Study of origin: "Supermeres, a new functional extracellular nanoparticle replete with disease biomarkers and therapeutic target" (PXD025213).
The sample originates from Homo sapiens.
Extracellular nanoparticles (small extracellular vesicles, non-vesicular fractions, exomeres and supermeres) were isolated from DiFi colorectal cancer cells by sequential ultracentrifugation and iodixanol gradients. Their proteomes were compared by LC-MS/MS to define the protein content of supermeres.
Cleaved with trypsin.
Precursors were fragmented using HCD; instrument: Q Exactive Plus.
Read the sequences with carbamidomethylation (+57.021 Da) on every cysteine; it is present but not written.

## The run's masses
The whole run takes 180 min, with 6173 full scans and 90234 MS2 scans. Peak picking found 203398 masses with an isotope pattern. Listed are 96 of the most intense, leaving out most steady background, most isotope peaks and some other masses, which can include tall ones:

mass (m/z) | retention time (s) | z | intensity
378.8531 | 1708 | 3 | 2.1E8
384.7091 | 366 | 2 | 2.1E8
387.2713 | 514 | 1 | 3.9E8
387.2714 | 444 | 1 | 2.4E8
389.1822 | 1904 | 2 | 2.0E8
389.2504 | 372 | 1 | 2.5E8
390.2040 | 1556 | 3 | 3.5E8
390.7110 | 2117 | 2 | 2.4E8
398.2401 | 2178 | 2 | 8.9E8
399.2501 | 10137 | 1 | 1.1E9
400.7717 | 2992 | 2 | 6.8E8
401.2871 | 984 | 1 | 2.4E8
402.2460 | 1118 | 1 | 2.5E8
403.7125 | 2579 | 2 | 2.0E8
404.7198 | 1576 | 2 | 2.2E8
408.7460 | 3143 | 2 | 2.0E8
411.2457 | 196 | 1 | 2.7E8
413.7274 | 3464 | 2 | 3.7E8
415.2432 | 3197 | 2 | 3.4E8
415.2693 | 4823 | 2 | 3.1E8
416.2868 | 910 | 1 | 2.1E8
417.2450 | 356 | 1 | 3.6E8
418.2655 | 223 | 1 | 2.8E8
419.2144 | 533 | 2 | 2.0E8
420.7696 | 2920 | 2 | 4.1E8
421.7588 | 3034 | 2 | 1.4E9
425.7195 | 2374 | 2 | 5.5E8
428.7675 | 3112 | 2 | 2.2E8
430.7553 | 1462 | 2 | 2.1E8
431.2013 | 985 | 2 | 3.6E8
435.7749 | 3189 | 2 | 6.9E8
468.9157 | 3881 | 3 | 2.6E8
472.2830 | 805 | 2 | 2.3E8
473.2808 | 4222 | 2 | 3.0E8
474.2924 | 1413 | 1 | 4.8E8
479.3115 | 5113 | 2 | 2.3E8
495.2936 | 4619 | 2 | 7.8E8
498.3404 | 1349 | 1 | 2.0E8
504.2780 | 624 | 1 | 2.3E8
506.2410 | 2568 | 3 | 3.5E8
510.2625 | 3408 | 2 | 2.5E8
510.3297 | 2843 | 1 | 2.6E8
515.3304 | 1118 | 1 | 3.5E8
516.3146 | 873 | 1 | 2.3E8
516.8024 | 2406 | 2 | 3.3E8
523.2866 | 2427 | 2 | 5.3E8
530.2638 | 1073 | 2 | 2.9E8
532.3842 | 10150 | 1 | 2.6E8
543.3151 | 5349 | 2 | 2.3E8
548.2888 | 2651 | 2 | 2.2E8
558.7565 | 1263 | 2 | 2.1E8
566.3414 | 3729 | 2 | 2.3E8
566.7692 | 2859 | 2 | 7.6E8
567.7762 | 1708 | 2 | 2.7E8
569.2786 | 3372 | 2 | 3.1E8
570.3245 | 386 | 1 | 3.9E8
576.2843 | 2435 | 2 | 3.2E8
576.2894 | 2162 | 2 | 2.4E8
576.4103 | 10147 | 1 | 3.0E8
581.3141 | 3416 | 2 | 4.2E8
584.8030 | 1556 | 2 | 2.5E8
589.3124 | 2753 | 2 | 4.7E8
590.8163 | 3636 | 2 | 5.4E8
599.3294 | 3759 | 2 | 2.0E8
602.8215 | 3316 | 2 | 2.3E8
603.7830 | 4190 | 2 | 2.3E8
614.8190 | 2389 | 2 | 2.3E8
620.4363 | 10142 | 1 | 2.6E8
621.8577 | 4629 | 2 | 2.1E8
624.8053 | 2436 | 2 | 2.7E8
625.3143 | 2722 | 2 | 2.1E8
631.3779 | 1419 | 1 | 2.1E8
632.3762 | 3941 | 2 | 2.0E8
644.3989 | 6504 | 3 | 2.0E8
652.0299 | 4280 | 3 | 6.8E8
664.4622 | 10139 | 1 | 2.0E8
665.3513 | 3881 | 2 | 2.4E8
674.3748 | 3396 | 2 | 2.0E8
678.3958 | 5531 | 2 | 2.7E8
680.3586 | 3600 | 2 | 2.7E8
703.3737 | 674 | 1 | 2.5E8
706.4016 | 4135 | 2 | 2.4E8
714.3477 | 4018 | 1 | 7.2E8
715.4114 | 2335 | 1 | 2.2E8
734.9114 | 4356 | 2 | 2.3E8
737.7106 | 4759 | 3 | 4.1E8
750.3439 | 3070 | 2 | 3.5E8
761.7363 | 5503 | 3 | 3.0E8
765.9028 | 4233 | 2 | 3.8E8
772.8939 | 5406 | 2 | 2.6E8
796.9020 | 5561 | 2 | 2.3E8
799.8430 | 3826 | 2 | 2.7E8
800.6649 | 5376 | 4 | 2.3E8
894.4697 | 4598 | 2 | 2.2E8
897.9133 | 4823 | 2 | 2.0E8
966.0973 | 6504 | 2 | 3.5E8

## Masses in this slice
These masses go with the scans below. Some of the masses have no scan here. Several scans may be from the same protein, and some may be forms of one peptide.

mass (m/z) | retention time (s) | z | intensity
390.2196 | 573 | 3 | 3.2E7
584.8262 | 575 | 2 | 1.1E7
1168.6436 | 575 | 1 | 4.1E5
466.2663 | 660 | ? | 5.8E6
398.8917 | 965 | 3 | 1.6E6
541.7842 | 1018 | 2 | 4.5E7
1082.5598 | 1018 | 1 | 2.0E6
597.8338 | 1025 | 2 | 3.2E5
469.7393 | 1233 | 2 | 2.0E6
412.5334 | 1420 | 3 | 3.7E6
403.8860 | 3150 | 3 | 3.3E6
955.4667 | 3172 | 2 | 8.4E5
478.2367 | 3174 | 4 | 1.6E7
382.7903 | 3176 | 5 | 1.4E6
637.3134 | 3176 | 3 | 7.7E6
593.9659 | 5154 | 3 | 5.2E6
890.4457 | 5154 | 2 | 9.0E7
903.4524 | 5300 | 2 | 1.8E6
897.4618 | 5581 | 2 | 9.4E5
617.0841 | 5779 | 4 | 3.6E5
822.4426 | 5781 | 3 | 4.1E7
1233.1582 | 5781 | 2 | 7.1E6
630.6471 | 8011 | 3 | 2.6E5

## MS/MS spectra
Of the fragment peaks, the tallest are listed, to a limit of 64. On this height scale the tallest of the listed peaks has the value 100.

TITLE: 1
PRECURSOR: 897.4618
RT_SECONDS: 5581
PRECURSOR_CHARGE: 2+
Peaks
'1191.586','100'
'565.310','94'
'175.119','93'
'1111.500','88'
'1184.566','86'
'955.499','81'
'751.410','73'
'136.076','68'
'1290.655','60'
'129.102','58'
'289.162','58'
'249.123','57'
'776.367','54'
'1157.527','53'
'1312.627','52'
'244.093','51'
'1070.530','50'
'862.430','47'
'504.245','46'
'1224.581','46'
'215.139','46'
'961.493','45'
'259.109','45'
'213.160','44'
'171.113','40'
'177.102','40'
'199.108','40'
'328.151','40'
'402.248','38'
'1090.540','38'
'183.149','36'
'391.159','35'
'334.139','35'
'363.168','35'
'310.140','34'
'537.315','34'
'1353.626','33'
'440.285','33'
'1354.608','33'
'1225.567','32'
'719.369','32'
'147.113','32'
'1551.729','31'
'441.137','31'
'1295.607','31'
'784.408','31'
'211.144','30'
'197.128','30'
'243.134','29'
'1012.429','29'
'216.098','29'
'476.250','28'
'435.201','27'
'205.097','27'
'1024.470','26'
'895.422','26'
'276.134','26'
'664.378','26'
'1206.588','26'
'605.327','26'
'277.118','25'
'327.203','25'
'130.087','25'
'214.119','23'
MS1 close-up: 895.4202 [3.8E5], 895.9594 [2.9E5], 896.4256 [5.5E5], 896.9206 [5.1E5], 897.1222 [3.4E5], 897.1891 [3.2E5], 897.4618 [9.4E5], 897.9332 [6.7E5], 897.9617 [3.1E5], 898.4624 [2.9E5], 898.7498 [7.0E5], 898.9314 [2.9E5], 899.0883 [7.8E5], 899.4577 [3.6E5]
Best candidate: GADFLVTEVE(+14.02)NGGSLGSK - 90%
From: Pyruvate kinase PKM (PKM, P14618)
Interpreted peaks: y12 = 1191.586, y13 = 1290.655, y1-H2O = 129.102, b3 = 244.093, y9 = 862.430, b5 = 504.245, y10 = 961.493, y11 = 1090.540, b4 = 391.159, int(ADF) = 334.139, a4 = 363.168, y8 = 719.369, y1 = 147.113, a3 = 216.098, a5 = 476.250, y7 = 605.327, y1-NH3 = 130.087

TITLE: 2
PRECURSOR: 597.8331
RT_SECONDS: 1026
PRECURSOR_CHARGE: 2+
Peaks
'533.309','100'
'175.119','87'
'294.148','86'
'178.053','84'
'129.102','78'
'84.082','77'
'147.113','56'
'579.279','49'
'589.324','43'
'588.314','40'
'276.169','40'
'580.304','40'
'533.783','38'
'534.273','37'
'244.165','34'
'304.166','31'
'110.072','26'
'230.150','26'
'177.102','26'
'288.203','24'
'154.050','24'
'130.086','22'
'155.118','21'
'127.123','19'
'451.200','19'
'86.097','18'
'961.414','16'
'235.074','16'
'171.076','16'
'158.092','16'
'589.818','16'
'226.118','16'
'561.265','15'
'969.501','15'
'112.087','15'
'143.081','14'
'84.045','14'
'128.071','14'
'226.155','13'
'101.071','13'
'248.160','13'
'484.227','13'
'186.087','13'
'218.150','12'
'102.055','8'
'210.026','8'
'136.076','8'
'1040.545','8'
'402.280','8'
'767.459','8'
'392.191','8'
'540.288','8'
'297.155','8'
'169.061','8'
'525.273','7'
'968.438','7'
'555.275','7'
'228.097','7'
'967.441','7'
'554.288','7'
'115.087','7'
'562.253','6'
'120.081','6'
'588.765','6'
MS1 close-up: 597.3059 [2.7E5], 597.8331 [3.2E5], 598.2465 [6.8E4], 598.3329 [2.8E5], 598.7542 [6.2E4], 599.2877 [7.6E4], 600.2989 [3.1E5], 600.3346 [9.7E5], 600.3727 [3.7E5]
Best candidate: no confident match

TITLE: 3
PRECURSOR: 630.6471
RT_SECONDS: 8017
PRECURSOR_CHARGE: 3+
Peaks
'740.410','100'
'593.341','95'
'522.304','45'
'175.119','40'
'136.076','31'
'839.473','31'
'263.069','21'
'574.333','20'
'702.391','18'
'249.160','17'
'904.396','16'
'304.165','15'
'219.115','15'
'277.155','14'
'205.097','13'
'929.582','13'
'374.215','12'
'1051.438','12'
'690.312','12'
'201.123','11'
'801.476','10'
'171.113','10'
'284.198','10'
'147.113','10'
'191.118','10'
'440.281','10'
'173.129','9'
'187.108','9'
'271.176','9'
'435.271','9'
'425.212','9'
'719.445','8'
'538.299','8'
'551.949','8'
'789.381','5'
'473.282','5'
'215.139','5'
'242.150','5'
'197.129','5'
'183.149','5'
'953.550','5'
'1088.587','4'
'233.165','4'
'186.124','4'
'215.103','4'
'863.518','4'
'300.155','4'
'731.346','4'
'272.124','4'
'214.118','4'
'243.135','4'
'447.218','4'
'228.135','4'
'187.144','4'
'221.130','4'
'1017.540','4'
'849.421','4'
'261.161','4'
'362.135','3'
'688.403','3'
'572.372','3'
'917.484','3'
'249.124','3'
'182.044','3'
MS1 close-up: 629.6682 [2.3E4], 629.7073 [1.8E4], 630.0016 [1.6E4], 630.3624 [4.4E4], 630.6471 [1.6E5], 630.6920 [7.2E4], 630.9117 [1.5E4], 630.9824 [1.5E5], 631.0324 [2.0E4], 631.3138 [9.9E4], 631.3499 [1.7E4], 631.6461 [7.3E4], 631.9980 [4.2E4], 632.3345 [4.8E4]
Best candidate: FGVE(+14.02)QDVDM(+15.99)VFASFIR - 80%; alternatively FGVEQD(+14.02)VDM(+15.99)VFASFIR - 5%
From: Pyruvate kinase PKM (PKM, P14618)
Interpreted peaks for the first candidate: y6 = 740.410, y5 = 593.341, y4 = 522.304, y1 = 175.119, y7 = 839.473, int(DM(+15.99)) = 263.069, b8 = 904.396, b3 = 304.165, int(FA) = 219.115, b2 = 205.097, b9 = 1051.438, b6 = 690.312, int(FA-CO) = 191.118, int(DV-CO) = 187.108, y2-NH3 = 271.176, y3 = 435.271, b7 = 789.381, int(VE(+14.02)-CO) = 215.139, int(FI-CO) = 233.165, int(DV) = 215.103, int(GVE(+14.02)) = 300.155, int(E(+14.02)Q) = 272.124, int(VE(+14.02)) = 243.135, b4 = 447.218, int(FI) = 261.161, int(VDM(+15.99)) = 362.135

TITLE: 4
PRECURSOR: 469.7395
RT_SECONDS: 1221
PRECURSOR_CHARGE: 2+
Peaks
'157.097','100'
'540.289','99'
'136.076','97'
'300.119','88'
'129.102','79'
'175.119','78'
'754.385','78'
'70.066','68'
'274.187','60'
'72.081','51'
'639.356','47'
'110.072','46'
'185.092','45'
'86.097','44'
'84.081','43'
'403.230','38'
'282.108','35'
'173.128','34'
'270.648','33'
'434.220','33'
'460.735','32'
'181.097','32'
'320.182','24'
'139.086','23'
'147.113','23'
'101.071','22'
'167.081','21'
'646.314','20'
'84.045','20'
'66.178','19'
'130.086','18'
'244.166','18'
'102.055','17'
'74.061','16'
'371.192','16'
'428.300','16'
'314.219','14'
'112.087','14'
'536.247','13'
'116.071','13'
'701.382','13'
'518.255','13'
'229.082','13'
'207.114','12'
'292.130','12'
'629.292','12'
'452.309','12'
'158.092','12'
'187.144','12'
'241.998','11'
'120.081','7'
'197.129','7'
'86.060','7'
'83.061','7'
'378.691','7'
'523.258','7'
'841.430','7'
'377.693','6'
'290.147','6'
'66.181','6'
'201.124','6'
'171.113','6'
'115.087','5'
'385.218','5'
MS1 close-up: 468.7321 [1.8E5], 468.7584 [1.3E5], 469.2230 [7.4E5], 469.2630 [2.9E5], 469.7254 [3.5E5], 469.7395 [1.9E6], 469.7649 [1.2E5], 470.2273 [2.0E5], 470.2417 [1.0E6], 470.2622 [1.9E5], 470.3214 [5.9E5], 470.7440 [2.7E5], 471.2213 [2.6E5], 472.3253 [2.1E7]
Best candidate: (+26.02)-ASDVHEVR - 75%
From: Pyruvate kinase PKM (PKM, P14618), if the peptide is right
Interpreted peaks: a2 = 157.097, y4 = 540.289, b3 = 300.119, y1 = 175.119, y6 = 754.385, a1 = 70.066, y2 = 274.187, Imm-V = 72.081, y5 = 639.356, Imm-H = 110.072, b2 = 185.092, y3 = 403.230, b3-H2O = 282.108, y4++ = 270.648, parent-H2O++ = 460.735, y5++ = 320.182, b2-H2O = 167.081, Imm-E-H2O = 84.045, Imm-E = 102.055, Imm-R-NH3 = 112.087, b5 = 536.247, y1-NH3 = 158.092, y4-NH3 = 523.258, y6++ = 377.693, y3-H2O = 385.218

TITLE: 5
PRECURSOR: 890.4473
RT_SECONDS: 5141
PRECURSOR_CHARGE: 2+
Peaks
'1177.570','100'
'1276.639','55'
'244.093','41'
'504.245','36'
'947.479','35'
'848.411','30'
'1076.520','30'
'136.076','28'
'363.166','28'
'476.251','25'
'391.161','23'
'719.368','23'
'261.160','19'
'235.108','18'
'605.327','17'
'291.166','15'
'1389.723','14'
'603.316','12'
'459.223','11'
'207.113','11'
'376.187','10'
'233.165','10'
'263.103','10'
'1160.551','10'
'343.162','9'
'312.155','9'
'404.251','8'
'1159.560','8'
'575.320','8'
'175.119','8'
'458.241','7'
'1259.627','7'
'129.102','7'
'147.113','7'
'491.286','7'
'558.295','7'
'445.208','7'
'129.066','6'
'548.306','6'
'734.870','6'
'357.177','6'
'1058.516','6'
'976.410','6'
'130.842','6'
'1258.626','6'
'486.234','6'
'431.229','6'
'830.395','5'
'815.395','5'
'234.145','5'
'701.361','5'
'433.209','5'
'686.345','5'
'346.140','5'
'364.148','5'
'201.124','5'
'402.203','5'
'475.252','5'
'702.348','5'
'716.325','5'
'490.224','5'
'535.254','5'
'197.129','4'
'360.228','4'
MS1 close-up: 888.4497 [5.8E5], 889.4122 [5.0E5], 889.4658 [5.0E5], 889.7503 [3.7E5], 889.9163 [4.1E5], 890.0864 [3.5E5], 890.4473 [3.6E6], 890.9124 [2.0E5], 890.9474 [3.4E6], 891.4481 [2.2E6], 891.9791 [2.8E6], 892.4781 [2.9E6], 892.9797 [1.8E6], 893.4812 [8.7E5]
Compared with scan 1, this peptide measures about 14.03 Da lighter. The peaks in common include scan 1's b3, b4, b5, y1, y7 and y8. Moved by the same mass: scan 1's y9 to 848.411, y10 to 947.479, y11 to 1076.520, y12 to 1177.570, y13 to 1276.639.
Best candidate: GADFLVTEVENGGSLGSK - 99%
From: Pyruvate kinase PKM (PKM, P14618)
Interpreted peaks: y12 = 1177.570, y13 = 1276.639, b3 = 244.093, b5 = 504.245, y10 = 947.479, y9 = 848.411, y11 = 1076.520, a4 = 363.166, a5 = 476.251, b4 = 391.161, y8 = 719.368, int(FL) = 261.160, int(DF-CO) = 235.108, y7 = 605.327, y3 = 291.166, y14 = 1389.723, b6 = 603.316, int(DFL) = 376.187, int(FL-CO) = 233.165, int(DF) = 263.103, y12-NH3 = 1160.551, int(VEN) = 343.162, y4 = 404.251, y12-H2O = 1159.560, a6 = 575.320, y13-H2O 13C = 1259.627, y1-H2O = 129.102, y1 = 147.113, y5 = 491.286, b2 = 129.066, y6 = 548.306, y11-H2O = 1058.516, y13-H2O = 1258.626, b5-H2O = 486.234, y9-H2O = 830.395, b8-H2O = 815.395, y2 = 234.145, y8-H2O = 701.361, b7-H2O = 686.345, int(VT) = 201.124, int(DFLV) = 475.252, y8-NH3 = 702.348, int(FLV) = 360.228

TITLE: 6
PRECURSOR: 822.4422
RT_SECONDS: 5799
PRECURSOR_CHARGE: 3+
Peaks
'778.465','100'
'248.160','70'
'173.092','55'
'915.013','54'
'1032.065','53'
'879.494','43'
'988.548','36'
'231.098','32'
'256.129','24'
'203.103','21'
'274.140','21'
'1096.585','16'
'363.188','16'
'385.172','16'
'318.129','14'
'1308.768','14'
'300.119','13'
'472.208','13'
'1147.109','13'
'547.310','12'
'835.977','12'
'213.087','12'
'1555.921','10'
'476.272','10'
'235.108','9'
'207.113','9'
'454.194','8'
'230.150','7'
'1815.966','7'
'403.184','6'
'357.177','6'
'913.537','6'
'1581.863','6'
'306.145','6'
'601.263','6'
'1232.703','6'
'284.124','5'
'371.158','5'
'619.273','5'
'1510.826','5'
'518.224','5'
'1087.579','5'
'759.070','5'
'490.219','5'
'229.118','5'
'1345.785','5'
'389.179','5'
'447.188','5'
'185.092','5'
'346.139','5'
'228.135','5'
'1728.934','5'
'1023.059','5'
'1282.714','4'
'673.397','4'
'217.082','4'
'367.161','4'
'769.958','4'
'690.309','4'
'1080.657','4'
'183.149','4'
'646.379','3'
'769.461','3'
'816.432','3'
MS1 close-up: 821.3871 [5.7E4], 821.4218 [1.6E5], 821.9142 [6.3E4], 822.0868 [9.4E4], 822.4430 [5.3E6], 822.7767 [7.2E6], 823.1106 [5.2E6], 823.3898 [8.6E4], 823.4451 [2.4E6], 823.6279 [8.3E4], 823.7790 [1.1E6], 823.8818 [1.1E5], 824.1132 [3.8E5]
Best candidate: TATESFASDPILYRPVAVALDTK - 99%
From: Pyruvate kinase PKM (PKM, P14618)
Interpreted peaks: y14++ = 778.465, y2 = 248.160, b2 = 173.092, y17++ = 915.013, y19++ = 1032.065, y16++ = 879.494, y18++ = 988.548, int(TE) = 231.098, b3-H2O = 256.129, int(TE-CO) = 203.103, b3 = 274.140, y20++ = 1096.585, y3 = 363.188, b4-H2O = 385.172, int(TES) = 318.129, int(SDP) = 300.119, b5-H2O = 472.208, y21++ = 1147.109, y5 = 547.310, y15++ = 835.977, int(DP) = 213.087, y14 = 1555.921, y4 = 476.272, int(SF) = 235.108, int(SF-CO) = 207.113, y2-H2O = 230.150, b4 = 403.184, y9 = 913.537, int(SFA) = 306.145, y11 = 1232.703, int(ASDP) = 371.158, b6-H2O = 619.273, y20-H2O++ = 1087.579, b5 = 490.219, int(LD) = 229.118, y12 = 1345.785, int(DP-CO) = 185.092, y19-H2O++ = 1023.059, y12++ = 673.397, int(ES) = 217.082, y14-NH3++ = 769.958, b7-H2O = 690.309, y6 = 646.379, y14-H2O++ = 769.461, parent-H2O+++ = 816.432

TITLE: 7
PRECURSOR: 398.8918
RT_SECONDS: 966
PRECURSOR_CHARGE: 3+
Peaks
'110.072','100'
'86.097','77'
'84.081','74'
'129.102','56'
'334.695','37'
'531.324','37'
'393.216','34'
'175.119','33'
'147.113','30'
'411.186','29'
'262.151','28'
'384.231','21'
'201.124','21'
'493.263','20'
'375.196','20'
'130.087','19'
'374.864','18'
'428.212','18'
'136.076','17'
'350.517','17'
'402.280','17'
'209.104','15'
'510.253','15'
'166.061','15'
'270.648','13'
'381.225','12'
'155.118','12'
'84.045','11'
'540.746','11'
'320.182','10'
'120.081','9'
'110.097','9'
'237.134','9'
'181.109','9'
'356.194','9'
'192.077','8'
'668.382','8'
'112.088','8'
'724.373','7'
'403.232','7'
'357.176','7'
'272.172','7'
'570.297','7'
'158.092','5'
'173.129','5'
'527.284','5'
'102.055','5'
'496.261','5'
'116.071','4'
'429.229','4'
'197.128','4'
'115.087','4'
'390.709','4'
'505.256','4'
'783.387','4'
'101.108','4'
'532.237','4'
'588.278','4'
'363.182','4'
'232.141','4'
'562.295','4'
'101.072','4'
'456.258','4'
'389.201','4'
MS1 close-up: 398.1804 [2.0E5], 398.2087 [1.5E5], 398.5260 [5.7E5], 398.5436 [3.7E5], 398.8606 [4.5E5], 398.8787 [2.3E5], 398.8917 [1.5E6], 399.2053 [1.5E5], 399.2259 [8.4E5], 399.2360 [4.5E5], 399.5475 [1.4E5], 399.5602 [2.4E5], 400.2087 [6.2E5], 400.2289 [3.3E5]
Best candidate: (+26.02)-KASDVHEVRK - 75%
From: Pyruvate kinase PKM (PKM, P14618), if the peptide is right
Interpreted peaks: Imm-H = 110.072, Imm-K-NH3 = 84.081, y1-H2O = 129.102, y5++ = 334.695, y4 = 531.324, parent-NH3+++ = 393.216, y1 = 147.113, b4-NH3 = 411.186, y6++ = 384.231, y1-NH3 = 130.087, b4 = 428.212, y3 = 402.280, b5-NH3 = 510.253, b1 = 155.118, Imm-E-H2O = 84.045, y5 = 668.382, Imm-R-NH3 = 112.088, b5 = 527.284, Imm-E = 102.055, Imm-K = 101.108

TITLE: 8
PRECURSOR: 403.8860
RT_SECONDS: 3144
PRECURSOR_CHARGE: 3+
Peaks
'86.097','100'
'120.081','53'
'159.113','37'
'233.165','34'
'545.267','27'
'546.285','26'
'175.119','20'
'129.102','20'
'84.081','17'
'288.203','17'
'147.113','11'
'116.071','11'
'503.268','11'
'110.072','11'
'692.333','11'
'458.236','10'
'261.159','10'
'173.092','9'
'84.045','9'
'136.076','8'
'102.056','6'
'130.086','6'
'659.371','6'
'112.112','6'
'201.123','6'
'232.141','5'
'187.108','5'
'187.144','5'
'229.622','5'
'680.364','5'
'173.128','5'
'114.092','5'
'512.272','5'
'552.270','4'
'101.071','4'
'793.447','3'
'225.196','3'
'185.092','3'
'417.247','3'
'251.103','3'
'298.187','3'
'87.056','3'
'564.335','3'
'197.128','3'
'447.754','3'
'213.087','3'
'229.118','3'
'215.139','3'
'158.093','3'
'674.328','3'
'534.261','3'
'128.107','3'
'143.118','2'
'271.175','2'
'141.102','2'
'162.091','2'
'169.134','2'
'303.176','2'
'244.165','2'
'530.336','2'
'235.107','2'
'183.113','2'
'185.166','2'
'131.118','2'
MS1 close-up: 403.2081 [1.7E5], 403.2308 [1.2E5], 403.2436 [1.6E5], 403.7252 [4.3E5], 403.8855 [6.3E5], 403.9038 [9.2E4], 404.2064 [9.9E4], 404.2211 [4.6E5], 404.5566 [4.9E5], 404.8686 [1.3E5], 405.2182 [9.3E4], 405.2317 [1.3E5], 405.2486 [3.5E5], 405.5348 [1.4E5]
Best candidate: SVETLKEM(+31.99)IK - 75%
From: Pyruvate kinase PKM (PKM, P14618), if the peptide is right
Interpreted peaks: Imm-L/I = 86.097, a2 = 159.113, y1-H2O = 129.102, Imm-K-NH3 = 84.081, y1 = 147.113, y8-H2O++ = 503.268, Imm-E-H2O = 84.045, Imm-E = 102.056, y1-NH3 = 130.086, b2 = 187.108, y5 = 680.364, y8++ = 512.272, y4 = 552.270, y6 = 793.447, y7++ = 447.754, y4-H2O = 534.261

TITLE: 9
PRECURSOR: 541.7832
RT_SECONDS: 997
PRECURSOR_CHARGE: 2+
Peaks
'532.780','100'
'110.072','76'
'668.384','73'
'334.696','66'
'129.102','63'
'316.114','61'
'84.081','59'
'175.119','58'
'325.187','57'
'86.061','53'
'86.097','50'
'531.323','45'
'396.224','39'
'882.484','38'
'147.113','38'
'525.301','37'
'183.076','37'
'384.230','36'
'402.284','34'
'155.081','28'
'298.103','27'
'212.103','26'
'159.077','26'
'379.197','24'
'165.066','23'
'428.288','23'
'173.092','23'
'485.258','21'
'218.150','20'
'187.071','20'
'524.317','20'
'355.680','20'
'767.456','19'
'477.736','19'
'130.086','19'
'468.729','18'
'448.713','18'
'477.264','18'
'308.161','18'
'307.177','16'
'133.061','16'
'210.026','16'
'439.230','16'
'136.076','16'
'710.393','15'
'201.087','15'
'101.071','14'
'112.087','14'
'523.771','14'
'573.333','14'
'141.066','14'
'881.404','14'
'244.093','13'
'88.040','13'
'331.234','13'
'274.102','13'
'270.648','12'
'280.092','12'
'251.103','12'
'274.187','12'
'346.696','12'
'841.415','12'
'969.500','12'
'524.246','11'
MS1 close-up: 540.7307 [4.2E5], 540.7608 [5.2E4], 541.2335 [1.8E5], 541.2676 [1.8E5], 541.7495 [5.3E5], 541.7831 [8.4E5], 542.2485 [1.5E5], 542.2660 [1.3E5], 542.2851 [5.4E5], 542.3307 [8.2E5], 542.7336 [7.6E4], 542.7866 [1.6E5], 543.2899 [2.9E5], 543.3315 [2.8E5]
Best candidate: (+42.01)-ASDVHEVRK - 90%
From: Pyruvate kinase PKM (PKM, P14618)
Interpreted peaks: parent-H2O++ = 532.780, Imm-H = 110.072, y5 = 668.384, y5++ = 334.696, y1-H2O = 129.102, b3 = 316.114, Imm-K-NH3 = 84.081, a1 = 86.061, y4 = 531.323, y7 = 882.484, y1 = 147.113, b2-H2O = 183.076, y6++ = 384.230, y3 = 402.284, b3-H2O = 298.103, a2 = 173.092, y8++ = 485.258, y6 = 767.456, y1-NH3 = 130.086, b8++ = 468.729, b2 = 201.087, Imm-R-NH3 = 112.087, Imm-D = 88.040, y8 = 969.500

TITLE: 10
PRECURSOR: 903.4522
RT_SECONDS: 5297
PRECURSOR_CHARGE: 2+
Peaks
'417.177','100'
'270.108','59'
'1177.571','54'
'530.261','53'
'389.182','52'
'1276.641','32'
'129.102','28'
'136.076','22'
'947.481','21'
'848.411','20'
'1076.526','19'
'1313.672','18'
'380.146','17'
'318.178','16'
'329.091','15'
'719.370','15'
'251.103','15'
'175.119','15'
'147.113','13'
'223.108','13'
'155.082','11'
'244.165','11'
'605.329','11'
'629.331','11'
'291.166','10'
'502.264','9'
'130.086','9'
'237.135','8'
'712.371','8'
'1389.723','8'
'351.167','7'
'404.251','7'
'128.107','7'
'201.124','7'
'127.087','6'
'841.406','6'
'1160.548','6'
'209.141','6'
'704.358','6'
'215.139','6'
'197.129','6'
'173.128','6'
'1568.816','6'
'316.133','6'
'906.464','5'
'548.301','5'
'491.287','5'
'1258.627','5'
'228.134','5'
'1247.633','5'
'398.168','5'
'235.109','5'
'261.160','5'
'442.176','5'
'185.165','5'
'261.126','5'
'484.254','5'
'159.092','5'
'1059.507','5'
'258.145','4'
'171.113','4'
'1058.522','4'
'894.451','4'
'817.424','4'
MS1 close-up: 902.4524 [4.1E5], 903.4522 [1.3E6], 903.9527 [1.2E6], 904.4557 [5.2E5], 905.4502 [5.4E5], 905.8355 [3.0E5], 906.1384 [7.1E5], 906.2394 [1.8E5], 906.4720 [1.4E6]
Against scan 5, this peptide measures about 26.01 Da heavier. Recurring here: that scan's y7, y8, y9, y10, y11, y12, y13 and y14. Moved by the same mass: that scan's b2 to 155.082, b3 to 270.108, b4 to 417.177, b5 to 530.261, b6 to 629.331.
Best candidate: (+26.02)-GADFLVTEVENGGSLGSK - 90%
From: Pyruvate kinase PKM (PKM, P14618)
Interpreted peaks: b4 = 417.177, b3 = 270.108, y12 = 1177.571, b5 = 530.261, a4 = 389.182, y13 = 1276.641, y1-H2O = 129.102, y10 = 947.481, y9 = 848.411, y11 = 1076.526, y8 = 719.370, y1 = 147.113, b2 = 155.082, y7 = 605.329, b6 = 629.331, y3 = 291.166, a5 = 502.264, y1-NH3 = 130.086, b7-H2O = 712.371, y14 = 1389.723, y4 = 404.251, int(VT) = 201.124, a2 = 127.087, b8-H2O = 841.406, y12-NH3 = 1160.548, int(VT-CO) = 173.128, y6 = 548.301, y5 = 491.287, y13-H2O = 1258.627, int(FL) = 261.160, int(GSL) = 258.145, int(LG) = 171.113, y11-H2O = 1058.522, parent-H2O++ = 894.451

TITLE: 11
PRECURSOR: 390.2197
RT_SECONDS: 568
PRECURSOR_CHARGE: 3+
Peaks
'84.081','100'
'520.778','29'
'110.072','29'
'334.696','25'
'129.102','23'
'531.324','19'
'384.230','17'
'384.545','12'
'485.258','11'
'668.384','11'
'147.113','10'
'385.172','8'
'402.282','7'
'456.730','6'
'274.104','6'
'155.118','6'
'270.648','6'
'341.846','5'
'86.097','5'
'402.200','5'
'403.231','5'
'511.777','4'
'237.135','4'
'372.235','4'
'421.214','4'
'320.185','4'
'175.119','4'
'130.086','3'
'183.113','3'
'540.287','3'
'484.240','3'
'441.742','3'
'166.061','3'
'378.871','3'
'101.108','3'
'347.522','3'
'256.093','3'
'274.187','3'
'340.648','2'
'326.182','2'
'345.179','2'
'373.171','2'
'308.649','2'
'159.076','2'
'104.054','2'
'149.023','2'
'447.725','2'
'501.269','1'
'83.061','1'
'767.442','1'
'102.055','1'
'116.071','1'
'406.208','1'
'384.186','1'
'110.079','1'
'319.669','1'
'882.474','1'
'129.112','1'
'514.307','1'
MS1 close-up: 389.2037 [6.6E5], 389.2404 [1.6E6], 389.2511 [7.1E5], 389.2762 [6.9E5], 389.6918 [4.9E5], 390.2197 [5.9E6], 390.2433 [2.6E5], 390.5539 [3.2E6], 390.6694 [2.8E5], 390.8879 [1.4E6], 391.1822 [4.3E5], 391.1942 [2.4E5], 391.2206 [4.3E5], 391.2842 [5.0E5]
Against scan 9, the neutral mass is about 86.09 Da heavier. Recurring here: that scan's y3, y4, y5, y5++, y6, y6++, y7 and y8++. Moved by the same mass, divided by the ion's charge: that scan's b3 to 402.200 (b4 here), b8++ to 511.777 (b9++ here).
Best candidate: KASDVHEVRK - 99%
From: Pyruvate kinase PKM (PKM, P14618)
Interpreted peaks: Imm-K-NH3 = 84.081, y9++ = 520.778, Imm-H = 110.072, y5++ = 334.696, y1-H2O = 129.102, y4 = 531.324, y6++ = 384.230, parent-NH3+++ = 384.545, y8++ = 485.258, y5 = 668.384, y1 = 147.113, b4-NH3 = 385.172, y3 = 402.282, int(ASD) = 274.104, b4 = 402.200, b9++ = 511.777, int(VH) = 237.135, y1-NH3 = 130.086, b2-NH3 = 183.113, b5-NH3 = 484.240, y7++ = 441.742, a1 = 101.108, y9+++ = 347.522, int(ASD-H2O) = 256.093, y5-NH3++ = 326.182, int(ASDV) = 373.171, int(AS) = 159.076, b5 = 501.269, y6 = 767.442, Imm-E = 102.055, b7++ = 384.186, b6++ = 319.669, y7 = 882.474

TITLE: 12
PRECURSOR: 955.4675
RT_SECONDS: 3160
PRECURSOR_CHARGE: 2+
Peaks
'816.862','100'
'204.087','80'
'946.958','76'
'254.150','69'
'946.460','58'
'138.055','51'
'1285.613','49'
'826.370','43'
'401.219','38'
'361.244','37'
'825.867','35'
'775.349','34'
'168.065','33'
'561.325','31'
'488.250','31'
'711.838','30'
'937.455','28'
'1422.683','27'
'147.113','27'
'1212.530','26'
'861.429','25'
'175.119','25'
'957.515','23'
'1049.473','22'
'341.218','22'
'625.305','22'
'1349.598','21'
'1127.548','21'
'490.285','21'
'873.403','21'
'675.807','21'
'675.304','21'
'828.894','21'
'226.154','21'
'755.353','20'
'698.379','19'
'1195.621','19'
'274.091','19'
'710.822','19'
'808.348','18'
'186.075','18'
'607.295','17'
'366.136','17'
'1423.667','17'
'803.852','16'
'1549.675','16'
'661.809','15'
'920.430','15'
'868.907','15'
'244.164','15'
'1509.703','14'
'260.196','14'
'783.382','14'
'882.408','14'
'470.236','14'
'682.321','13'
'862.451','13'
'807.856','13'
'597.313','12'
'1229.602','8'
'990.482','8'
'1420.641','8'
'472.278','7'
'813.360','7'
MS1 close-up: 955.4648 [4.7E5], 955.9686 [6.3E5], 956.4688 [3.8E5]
Best candidate: (+26.02)-LNFSHGTHEYHAETIK - 90%
From: Pyruvate kinase PKM (PKM, P14618)
Interpreted peaks: b14-H2O++ = 816.862, parent-NH3++ = 946.958, b2 = 254.150, parent-H2O++ = 946.460, y11 = 1285.613, b14++ 13C = 826.370, b3 = 401.219, y3 = 361.244, b14++ = 825.867, b13++ = 775.349, y5 = 561.325, b4 = 488.250, y12++ = 711.838, y12 = 1422.683, y1 = 147.113, b10 = 1212.530, b9 = 1049.473, b5 = 625.305, b11 = 1349.598, y9 = 1127.548, y4 = 490.285, b15-H2O++ = 873.403, b11++ 13C = 675.807, b11++ = 675.304, y14++ = 828.894, a2 = 226.154, y13++ = 755.353, y6 = 698.379, b12++ = 710.822, b5-H2O = 607.295, b13 = 1549.675, b8 = 920.430, y13 = 1509.703, y2 = 260.196, b7 = 783.382, b15++ = 882.408, b4-H2O = 470.236, b6 = 682.321, a5 = 597.313, y8 = 990.482, b12 = 1420.641, y4-H2O = 472.278

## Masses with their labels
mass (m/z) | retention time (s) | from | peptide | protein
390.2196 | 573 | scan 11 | KASDVHEVRK | PKM
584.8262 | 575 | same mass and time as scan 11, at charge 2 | KASDVHEVRK | PKM
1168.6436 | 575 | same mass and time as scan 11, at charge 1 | KASDVHEVRK | PKM
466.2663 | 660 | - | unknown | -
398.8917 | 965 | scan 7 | (+26.02)-KASDVHEVRK (uncertain) | PKM, if the peptide is right
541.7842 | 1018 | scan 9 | (+42.01)-ASDVHEVRK | PKM
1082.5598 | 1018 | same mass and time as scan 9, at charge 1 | (+42.01)-ASDVHEVRK | PKM
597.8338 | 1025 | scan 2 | unknown | -
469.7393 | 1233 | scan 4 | (+26.02)-ASDVHEVR (uncertain) | PKM, if the peptide is right
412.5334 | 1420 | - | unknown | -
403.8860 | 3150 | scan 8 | SVETLKEM(+31.99)IK (uncertain) | PKM, if the peptide is right
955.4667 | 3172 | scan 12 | (+26.02)-LNFSHGTHEYHAETIK | PKM
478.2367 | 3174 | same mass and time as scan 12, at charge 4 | (+26.02)-LNFSHGTHEYHAETIK | PKM
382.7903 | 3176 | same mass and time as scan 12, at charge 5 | (+26.02)-LNFSHGTHEYHAETIK | PKM
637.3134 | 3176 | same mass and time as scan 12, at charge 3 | (+26.02)-LNFSHGTHEYHAETIK | PKM
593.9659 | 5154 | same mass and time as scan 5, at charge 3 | GADFLVTEVENGGSLGSK | PKM
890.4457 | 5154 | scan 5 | GADFLVTEVENGGSLGSK | PKM
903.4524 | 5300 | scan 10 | (+26.02)-GADFLVTEVENGGSLGSK | PKM
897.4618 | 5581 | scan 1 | GADFLVTEVE(+14.02)NGGSLGSK | PKM
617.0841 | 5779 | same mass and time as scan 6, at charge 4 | TATESFASDPILYRPVAVALDTK | PKM
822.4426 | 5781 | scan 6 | TATESFASDPILYRPVAVALDTK | PKM
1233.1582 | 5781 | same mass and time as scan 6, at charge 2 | TATESFASDPILYRPVAVALDTK | PKM
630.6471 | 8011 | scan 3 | FGVE(+14.02)QDVDM(+15.99)VFASFIR (site uncertain) | PKM

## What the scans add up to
- Scans 1, 3, 5, 6, 9, 10, 11 and 12: 6 peptides of Pyruvate kinase PKM (PKM, P14618). These scans cover residues 74-89, 93-115, 189-206 and 231-256 of its 531 residues. Scans 4, 7 and 8 may belong here too.